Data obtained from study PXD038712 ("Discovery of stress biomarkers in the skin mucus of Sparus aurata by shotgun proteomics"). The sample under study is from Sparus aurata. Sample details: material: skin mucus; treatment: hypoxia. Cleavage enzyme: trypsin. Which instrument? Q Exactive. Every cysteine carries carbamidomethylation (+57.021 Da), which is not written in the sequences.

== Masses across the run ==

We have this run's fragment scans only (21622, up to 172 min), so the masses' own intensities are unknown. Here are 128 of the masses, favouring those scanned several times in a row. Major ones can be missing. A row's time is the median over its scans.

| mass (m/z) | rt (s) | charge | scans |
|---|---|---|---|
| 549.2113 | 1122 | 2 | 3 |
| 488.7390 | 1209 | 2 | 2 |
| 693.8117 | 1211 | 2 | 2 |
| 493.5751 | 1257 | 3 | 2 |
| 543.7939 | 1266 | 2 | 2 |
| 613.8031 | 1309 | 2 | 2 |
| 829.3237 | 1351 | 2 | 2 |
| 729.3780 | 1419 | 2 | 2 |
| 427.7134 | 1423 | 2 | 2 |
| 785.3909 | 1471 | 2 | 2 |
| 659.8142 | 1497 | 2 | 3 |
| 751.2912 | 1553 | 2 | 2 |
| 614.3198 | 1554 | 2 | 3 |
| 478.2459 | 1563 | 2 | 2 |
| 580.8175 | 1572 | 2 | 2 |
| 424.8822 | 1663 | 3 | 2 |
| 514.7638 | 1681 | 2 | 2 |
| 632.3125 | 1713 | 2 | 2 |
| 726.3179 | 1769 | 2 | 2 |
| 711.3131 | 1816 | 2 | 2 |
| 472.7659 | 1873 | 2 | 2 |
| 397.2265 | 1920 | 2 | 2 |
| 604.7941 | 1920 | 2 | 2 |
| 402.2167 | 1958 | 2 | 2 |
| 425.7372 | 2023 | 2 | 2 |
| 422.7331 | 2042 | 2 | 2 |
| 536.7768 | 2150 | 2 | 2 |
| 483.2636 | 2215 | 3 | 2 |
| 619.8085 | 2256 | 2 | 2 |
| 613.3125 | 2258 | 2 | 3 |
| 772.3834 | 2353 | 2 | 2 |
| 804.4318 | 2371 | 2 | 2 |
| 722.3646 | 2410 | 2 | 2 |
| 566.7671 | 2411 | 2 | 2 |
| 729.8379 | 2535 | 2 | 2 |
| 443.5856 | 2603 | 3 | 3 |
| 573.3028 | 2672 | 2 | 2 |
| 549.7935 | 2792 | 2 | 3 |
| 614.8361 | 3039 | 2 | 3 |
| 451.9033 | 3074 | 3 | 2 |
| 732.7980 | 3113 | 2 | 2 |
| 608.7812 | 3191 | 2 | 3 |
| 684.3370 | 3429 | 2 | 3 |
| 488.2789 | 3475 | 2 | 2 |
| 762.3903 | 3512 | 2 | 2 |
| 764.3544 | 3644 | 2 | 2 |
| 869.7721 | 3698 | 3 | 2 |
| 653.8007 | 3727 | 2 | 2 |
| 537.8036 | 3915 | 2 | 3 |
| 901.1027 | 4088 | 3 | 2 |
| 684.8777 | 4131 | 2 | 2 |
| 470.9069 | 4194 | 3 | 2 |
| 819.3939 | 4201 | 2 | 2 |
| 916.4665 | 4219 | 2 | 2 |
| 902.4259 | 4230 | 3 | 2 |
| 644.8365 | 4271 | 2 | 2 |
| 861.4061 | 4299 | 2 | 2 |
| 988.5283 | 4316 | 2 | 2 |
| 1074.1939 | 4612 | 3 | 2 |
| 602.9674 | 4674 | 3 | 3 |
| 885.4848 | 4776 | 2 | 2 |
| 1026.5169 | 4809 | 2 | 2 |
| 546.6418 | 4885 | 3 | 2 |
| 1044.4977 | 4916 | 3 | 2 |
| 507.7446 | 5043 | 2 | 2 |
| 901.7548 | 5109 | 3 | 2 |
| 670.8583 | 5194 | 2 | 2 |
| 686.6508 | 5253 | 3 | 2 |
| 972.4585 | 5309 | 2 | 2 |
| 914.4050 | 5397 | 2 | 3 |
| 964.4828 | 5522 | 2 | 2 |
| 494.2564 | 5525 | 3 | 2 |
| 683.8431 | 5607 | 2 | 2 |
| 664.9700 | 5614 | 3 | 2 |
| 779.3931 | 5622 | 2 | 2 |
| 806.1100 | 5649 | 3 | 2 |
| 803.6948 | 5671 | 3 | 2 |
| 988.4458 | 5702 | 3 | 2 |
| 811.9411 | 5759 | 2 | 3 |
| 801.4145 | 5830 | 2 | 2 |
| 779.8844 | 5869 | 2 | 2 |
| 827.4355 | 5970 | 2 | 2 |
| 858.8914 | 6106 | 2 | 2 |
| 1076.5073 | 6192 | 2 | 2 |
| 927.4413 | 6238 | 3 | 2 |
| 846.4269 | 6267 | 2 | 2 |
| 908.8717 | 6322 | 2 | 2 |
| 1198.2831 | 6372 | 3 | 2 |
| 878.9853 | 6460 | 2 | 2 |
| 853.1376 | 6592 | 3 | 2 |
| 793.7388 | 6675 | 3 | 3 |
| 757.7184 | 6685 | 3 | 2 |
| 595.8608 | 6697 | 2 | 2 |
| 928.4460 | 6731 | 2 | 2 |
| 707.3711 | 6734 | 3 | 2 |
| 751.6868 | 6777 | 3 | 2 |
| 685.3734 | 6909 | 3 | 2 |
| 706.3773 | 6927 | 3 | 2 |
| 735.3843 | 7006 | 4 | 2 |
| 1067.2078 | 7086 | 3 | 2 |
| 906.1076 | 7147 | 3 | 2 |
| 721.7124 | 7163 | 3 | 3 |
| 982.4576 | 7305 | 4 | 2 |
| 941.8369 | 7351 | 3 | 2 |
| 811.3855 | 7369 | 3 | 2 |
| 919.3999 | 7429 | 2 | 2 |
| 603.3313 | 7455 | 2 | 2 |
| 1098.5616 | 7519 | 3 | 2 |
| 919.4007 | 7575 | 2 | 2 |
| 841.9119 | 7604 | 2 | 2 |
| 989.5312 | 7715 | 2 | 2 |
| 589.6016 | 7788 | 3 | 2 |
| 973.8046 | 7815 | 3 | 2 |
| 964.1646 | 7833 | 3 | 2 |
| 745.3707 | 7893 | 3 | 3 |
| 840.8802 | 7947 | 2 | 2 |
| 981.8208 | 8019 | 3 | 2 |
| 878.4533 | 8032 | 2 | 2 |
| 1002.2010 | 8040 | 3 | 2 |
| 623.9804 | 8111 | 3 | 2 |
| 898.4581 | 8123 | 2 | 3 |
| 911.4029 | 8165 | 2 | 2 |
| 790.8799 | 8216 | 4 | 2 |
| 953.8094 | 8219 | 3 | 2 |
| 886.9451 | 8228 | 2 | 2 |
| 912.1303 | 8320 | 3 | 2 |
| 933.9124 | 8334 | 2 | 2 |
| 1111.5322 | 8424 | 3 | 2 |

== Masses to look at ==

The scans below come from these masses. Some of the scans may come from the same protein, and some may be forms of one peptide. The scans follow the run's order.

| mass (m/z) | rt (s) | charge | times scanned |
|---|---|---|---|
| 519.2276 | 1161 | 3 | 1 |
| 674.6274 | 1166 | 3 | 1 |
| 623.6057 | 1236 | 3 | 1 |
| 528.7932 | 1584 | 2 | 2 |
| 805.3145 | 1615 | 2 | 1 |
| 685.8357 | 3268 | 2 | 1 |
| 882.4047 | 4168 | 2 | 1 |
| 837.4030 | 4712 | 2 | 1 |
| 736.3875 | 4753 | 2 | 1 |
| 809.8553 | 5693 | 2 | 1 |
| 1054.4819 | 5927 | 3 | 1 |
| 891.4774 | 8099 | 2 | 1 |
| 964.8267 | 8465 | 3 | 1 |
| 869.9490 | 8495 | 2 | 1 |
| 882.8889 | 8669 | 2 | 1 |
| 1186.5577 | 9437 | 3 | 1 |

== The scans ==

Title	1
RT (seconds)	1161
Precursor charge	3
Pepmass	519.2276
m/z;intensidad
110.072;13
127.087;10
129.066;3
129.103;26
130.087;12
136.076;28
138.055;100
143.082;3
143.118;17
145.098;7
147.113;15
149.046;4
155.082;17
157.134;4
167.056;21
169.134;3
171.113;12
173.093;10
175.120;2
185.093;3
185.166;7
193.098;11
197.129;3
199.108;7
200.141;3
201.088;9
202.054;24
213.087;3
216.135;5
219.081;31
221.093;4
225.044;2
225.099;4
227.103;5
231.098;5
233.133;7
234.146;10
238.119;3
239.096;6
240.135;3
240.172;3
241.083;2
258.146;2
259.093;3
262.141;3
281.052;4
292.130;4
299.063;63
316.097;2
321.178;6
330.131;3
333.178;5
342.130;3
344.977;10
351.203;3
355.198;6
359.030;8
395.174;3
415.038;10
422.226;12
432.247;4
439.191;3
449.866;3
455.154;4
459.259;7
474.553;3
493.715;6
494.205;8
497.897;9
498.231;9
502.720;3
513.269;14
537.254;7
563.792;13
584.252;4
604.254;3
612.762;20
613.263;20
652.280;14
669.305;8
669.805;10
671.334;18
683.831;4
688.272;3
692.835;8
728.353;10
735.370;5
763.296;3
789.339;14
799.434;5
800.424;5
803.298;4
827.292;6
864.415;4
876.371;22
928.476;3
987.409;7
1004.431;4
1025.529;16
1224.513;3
Match: AM(+15.99)IGYQSHDDTSSK, probability 0.99
Protein: Eukaryotic translation initiation factor 4E family member 1c (eif4e1c, A0A671YPX2)
Annotation:
110.072 → imm. H
129.103 → y1-H2O
130.087 → y1-NH3
136.076 → imm. Y
147.113 → y1
155.082 → b2-CH4SO
216.135 → y2-H2O
219.081 → b2
234.146 → y2
321.178 → y3
395.174 → y7++
422.226 → y4
455.154 → SHDD internal
493.715 → y9-H2O++
494.205 → y9-NH3++
497.897 → precursor-CH4SO+++
498.231 → precursor-CH4SO+++ isotope
502.720 → y9++
537.254 → y5
584.252 → y10++
604.254 → y11-NH3++
612.762 → y11++
613.263 → y11++ isotope
652.280 → y6
669.305 → y12++
669.805 → y12++ isotope
789.339 → y7
876.371 → y8
987.409 → y9-NH3
1004.431 → y9
1224.513 → y11

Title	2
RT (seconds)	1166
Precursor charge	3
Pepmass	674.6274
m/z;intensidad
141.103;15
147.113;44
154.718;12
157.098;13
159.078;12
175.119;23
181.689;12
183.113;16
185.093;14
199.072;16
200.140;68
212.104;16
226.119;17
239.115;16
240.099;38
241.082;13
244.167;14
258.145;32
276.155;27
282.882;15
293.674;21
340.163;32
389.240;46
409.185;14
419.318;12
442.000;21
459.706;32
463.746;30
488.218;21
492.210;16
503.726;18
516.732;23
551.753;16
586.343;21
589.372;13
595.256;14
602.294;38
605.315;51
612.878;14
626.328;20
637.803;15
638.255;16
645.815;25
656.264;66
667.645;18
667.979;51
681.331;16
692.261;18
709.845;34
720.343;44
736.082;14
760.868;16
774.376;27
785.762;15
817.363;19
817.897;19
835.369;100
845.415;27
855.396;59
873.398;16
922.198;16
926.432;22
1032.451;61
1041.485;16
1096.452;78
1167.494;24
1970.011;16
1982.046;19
Match: AKPAGNSNDAGGM(+15.99)DDTDLEK, probability 0.99
Protein: Vasodilator-stimulated phosphoprotein (vaspb, A0A671V2Q8)
Annotation:
147.113 → y1
183.113 → b2-NH3
200.140 → b2
226.119 → PAG internal
258.145 → y2-H2O
276.155 → y2
340.163 → PAGN internal
389.240 → y3
409.185 → y7-H2O++
605.315 → y5
626.328 → b7
720.343 → y6
817.363 → y7-H2O
835.369 → y7
855.396 → b9
926.432 → b10
1032.451 → y10-CH4SO
1096.452 → y10
1167.494 → y11

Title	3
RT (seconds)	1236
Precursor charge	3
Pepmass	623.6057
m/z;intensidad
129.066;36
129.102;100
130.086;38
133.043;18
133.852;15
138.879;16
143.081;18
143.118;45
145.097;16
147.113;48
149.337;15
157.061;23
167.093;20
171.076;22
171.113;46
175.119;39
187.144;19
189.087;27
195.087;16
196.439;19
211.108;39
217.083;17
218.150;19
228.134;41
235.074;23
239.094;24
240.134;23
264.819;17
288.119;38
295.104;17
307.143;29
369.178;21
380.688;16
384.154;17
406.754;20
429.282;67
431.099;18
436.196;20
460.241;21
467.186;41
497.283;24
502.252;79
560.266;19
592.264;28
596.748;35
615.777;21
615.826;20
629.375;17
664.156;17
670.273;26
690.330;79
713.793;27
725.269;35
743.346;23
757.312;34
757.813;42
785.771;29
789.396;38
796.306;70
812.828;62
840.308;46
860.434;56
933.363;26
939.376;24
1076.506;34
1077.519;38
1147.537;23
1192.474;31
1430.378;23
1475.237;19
Match: VQQSSFGTTHACETCR, probability 0.99
Protein: Fucosyltransferase (FUT9, A0A671VPW6)
Annotation:
133.043 → imm. C(cam)
175.119 → y1
211.108 → b2-NH3
228.134 → b2
436.196 → y3
467.186 → y7++
596.748 → y10++
670.273 → y11++
713.793 → y12++
725.269 → y5
757.312 → y13++
757.813 → y13++ isotope
796.306 → y6
812.828 → y14-NH3++
933.363 → y7
1192.474 → y10

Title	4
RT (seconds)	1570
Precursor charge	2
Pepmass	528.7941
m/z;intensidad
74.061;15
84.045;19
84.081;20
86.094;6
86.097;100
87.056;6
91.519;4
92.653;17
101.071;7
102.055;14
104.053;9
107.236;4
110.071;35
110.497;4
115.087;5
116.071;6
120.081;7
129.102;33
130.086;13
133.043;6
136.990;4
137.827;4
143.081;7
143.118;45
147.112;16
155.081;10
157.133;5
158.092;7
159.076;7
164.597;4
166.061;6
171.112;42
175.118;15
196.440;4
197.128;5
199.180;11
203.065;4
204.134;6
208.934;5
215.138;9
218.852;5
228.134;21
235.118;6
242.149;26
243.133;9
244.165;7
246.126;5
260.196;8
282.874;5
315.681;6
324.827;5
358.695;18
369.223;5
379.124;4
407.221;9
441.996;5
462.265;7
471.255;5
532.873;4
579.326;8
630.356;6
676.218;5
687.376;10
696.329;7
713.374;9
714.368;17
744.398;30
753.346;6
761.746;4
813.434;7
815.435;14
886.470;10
Match: AVAAGGPASLSR, probability 0.99
Protein: ADP-ribosylhydrolase ARH3 (ADPRS, A0A671XLQ6)
Annotation:
86.097 → imm. L/I
143.118 → a2
158.092 → y1-NH3
171.112 → b2
175.118 → y1
242.149 → b3
315.681 → y6++
462.265 → y4
630.356 → y6
687.376 → y7
744.398 → y8
815.435 → y9
886.470 → y10

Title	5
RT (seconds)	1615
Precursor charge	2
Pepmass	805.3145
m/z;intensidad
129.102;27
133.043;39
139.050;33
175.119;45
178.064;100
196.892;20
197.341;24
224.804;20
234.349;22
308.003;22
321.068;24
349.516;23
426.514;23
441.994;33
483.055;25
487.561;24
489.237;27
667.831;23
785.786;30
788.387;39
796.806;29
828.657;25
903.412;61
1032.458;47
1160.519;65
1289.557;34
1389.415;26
Match: CCEGAEDADINAER, probability 0.99
Protein: ADP-ribosylhydrolase ARH3 (ADPRS, A0A671XLQ6)
Annotation:
133.043 → a1
175.119 → y1
321.068 → b2
489.237 → y4
788.387 → y7
796.806 → precursor-NH3++
903.412 → y8
1032.458 → y9
1160.519 → y11
1289.557 → y12

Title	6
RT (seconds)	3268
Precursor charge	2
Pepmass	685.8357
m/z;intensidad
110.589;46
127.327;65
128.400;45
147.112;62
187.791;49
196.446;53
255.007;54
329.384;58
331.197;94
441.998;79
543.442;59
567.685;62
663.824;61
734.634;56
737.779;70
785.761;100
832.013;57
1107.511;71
Match: no reliable match

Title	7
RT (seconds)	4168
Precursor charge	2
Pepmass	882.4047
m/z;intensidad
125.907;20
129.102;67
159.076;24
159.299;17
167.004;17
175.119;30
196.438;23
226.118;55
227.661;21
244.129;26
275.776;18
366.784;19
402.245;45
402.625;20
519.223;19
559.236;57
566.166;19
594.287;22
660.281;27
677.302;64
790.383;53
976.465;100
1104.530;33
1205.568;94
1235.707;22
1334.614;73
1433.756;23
Match: DADKETQWICDQVR, probability 0.99
Protein: Cystatin-B (LOC115570103, A0A671W8Y5)
Annotation:
159.076 → a2
175.119 → y1
244.129 → DK internal
402.245 → y3
559.236 → b5
594.287 → y9-H2O++
660.281 → b6
677.302 → y5
790.383 → y6
976.465 → y7
1104.530 → y8
1205.568 → y9
1334.614 → y10

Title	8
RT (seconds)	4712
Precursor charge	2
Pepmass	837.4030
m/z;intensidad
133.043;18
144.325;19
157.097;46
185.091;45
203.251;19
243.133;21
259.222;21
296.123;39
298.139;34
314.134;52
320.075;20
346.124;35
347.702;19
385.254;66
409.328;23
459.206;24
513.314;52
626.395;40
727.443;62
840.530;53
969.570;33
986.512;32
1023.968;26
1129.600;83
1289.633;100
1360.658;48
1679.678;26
Match: SPEACCELTLQPLR, probability 0.99
Protein: Uroporphyrinogen decarboxylase (UROD, A0A671WWX7)
Annotation:
133.043 → imm. C(cam)
157.097 → a2
185.091 → b2
243.133 → EL internal
296.123 → b3-H2O
298.139 → PEA internal
314.134 → b3
385.254 → y3
513.314 → y4
626.395 → y5
727.443 → y6
840.530 → y7
969.570 → y8
1129.600 → y9
1289.633 → y10
1360.658 → y11

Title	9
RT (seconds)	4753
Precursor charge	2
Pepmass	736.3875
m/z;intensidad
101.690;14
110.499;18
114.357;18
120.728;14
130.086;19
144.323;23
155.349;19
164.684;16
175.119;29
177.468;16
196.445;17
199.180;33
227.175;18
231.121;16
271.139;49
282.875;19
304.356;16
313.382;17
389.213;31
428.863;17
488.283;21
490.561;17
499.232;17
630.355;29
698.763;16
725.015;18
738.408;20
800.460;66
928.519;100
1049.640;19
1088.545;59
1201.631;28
Match: AAQLCGAGLAAVVDR, probability 0.99
Protein: Hexokinase-2 (hk2, A0A671Y8X4)
Annotation:
175.119 → y1
271.139 → b3
389.213 → y3
488.283 → y4
630.355 → y6
800.460 → y8
928.519 → y10
1088.545 → y11
1201.631 → y12

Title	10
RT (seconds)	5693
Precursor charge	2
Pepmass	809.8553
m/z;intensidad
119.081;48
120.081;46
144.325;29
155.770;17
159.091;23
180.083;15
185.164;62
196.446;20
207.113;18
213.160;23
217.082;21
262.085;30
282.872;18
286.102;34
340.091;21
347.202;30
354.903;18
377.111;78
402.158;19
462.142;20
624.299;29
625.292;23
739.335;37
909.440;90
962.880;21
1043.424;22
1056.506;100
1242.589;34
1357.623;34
Match: TCDWFVANYDTAR, probability 0.99
Protein: GDP-L-fucose synthase (GFUS, A0A671VRG1)
Annotation:
120.081 → imm. F
159.091 → imm. W
217.082 → DT internal
262.085 → b2
347.202 → y3
377.111 → b3
462.142 → CDW internal
625.292 → y5
739.335 → y6
909.440 → y8
1056.506 → y9
1242.589 → y10
1357.623 → y11

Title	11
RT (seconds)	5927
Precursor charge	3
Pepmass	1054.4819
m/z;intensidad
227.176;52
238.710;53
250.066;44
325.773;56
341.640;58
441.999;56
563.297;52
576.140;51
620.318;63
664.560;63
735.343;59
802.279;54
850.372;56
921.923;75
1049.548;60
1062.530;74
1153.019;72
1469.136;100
Match: IIEEGMGQTISCPAHSCDILVDDNTVMR, probability 0.60 or another sequence or form, probability 0.40
Protein: RBR-type E3 ubiquitin transferase (ARIH1, A0A671V684), if the peptide is right
Annotation:
227.176 → b2
620.318 → y5
735.343 → y6
850.372 → y7
921.923 → y16++
1062.530 → y9

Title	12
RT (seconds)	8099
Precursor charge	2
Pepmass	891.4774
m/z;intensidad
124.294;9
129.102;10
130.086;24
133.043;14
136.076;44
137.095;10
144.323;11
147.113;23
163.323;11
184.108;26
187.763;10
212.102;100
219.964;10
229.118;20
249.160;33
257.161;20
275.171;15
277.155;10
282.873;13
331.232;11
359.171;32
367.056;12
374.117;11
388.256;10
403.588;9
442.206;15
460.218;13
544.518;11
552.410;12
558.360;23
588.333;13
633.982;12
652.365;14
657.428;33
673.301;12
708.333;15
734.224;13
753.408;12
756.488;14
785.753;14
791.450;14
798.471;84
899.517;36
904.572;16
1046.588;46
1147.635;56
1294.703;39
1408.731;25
Match: YLPNFTFTPLQEAIK, probability 0.99
Protein: GDP-L-fucose synthase (GFUS, A0A671VRG1)
Annotation:
129.102 → y1-H2O
130.086 → y1-NH3
136.076 → imm. Y
147.113 → y1
184.108 → PN-CO internal
212.102 → PN internal
249.160 → a2
277.155 → b2
331.232 → y3
359.171 → PNF internal
460.218 → PNFT internal
588.333 → y5
652.365 → PLQEAI internal
708.333 → PNFTFT internal
753.408 → y13++
798.471 → y7
899.517 → y8
1046.588 → y9
1147.635 → y10
1294.703 → y11

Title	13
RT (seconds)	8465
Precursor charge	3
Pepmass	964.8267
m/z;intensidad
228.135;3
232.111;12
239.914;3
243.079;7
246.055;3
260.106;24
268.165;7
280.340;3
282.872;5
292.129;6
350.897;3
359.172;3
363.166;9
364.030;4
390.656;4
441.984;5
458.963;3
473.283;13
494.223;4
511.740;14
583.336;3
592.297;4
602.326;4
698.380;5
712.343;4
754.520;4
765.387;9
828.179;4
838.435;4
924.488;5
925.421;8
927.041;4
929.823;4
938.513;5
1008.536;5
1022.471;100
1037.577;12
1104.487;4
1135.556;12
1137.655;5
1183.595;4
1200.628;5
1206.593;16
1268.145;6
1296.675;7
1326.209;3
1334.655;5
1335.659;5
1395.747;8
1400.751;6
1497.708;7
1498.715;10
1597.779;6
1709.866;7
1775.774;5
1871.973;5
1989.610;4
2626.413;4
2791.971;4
Match: VCVGGPSYIHLLVYQALPCYEGQLR, probability 0.99
Protein: Cystatin-B (LOC115570103, A0A671W8Y5)
Annotation:
232.111 → a2
260.106 → b2
292.129 → YQ internal
359.172 → b3
363.166 → YQA internal
473.283 → y4
511.740 → y8++
592.297 → b11++
602.326 → y5
698.380 → b13++
765.387 → y6
925.421 → y7
1022.471 → y8
1135.556 → y9
1183.595 → b11
1206.593 → y10
1296.675 → b12
1334.655 → y11
1335.659 → y11 isotope
1395.747 → b13
1497.708 → y12
1498.715 → y12 isotope
1709.866 → y14

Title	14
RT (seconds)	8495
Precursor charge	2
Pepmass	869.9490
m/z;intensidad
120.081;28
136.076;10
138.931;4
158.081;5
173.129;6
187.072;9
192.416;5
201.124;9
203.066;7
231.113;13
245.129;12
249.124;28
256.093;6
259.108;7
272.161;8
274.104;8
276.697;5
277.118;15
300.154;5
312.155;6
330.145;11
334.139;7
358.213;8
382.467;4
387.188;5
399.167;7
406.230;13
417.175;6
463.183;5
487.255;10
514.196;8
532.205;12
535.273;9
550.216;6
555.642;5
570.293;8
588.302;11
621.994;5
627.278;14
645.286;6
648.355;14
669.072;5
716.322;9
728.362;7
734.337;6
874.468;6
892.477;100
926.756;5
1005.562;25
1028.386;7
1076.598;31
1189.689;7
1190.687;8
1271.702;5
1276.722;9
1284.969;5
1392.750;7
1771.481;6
Match: EFADSLAIPFLETSAK, probability 0.99
Protein: Ras-related protein Rab-1A-like (rab1ba, A0A671XS07)
Annotation:
120.081 → imm. F
187.072 → AD internal
201.124 → y2-NH3
203.066 → DS internal
245.129 → PF internal
249.124 → a2
256.093 → ADS-H2O internal
259.108 → b2-H2O
272.161 → SLA internal
274.104 → ADS internal
277.118 → b2
330.145 → b3-H2O
334.139 → FAD internal
358.213 → IPF internal
387.188 → ADSL internal
406.230 → y4
463.183 → b4
487.255 → PFLE internal
532.205 → b5-H2O
535.273 → y5
550.216 → b5
588.302 → PFLET internal
645.286 → b6-H2O
648.355 → y6
716.322 → b7-H2O
734.337 → b7
874.468 → y8-H2O
892.477 → y8
1005.562 → y9
1076.598 → y10
1189.689 → y11
1190.687 → y11 isotope
1276.722 → y12

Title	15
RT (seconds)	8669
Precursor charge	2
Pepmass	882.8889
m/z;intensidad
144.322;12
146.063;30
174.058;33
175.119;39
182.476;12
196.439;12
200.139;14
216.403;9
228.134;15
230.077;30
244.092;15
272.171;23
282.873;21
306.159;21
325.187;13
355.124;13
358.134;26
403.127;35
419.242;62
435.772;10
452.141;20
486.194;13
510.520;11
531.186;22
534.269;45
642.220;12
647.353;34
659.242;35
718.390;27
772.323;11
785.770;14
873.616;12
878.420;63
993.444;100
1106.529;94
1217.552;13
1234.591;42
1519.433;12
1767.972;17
Match: (+42.01)-MNDQQLDCALDLMR, probability 0.99
Protein: a variant or close relative of F-actin-capping protein subunit beta (CAPZB, A0A671TJJ0)
Annotation:
146.063 → a1
174.058 → b1
175.119 → y1
230.077 → ND internal
244.092 → DQ internal
306.159 → y2
358.134 → NDQ internal
403.127 → b3
419.242 → y3
486.194 → NDQQ internal
531.186 → b4
534.269 → y4
642.220 → b5-NH3
647.353 → y5
659.242 → b5
718.390 → y6
772.323 → b6
878.420 → y7
993.444 → y8
1106.529 → y9
1217.552 → y10-NH3
1234.591 → y10

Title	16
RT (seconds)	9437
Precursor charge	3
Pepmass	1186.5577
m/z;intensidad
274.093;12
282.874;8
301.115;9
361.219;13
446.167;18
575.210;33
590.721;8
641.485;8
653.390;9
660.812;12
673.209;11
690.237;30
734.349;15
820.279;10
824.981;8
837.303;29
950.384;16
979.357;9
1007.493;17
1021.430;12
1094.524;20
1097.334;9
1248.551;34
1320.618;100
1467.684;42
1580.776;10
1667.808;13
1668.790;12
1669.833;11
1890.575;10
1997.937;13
Match: (-17.03)-QYGNEDFLANLIAQACVSIFPESGNFNVDSVR, probability 0.90
Protein: T-complex protein 1 subunit theta (CCT8, A0A671WRU4)
Annotation:
301.115 → GNE internal
361.219 → y3
446.167 → b4
575.210 → b5
660.812 → y12++
673.209 → b6-NH3
690.237 → b6
734.349 → y13++
820.279 → b7-NH3
837.303 → b7
950.384 → b8
1007.493 → y9
1021.430 → b9
1094.524 → y10
1248.551 → b11
1320.618 → y12
1467.684 → y13
1580.776 → y14
1667.808 → y15
1997.937 → y18

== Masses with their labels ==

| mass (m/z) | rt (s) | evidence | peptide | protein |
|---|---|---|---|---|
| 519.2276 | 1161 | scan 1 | AM(+15.99)IGYQSHDDTSSK | eif4e1c |
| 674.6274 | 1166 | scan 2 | AKPAGNSNDAGGM(+15.99)DDTDLEK | vaspb |
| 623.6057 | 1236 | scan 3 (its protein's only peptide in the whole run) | VQQSSFGTTHACETCR | FUT9 (rests on one peptide) |
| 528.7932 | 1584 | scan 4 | AVAAGGPASLSR | ADPRS |
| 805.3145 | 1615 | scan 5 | CCEGAEDADINAER | ADPRS |
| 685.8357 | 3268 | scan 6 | unknown | - |
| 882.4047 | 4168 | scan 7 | DADKETQWICDQVR | Cystatin-B (A0A671W8Y5) |
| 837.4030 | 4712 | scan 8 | SPEACCELTLQPLR | UROD |
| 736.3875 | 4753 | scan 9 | AAQLCGAGLAAVVDR | hk2 |
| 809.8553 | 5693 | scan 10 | TCDWFVANYDTAR | GFUS |
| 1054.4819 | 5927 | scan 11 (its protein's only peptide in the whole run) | IIEEGMGQTISCPAHSCDILVDDNTVMR (uncertain) | ARIH1, if the peptide is right (rests on one peptide) |
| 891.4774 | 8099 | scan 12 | YLPNFTFTPLQEAIK | GFUS |
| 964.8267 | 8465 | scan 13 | VCVGGPSYIHLLVYQALPCYEGQLR | Cystatin-B (A0A671W8Y5) |
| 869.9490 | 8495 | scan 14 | EFADSLAIPFLETSAK | rab1ba |
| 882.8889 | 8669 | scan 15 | (+42.01)-MNDQQLDCALDLMR | a variant or close relative of CAPZB |
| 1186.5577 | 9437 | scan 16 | (-17.03)-QYGNEDFLANLIAQACVSIFPESGNFNVDSVR | CCT8 |

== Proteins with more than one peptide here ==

- Scans 4 and 5: 2 peptides of ADP-ribosylhydrolase ARH3 (ADPRS, A0A671XLQ6). These scans cover residues 8-19 and 335-348 of its 390 residues.
- Scans 7 and 13: 2 peptides of Cystatin-B (LOC115570103, A0A671W8Y5). These scans cover residues 14-27 and 60-84 of its 103 residues.
- Scans 10 and 12: 2 peptides of GDP-L-fucose synthase (GFUS, A0A671VRG1). These scans cover residues 345-359 and 361-373 of its 374 residues.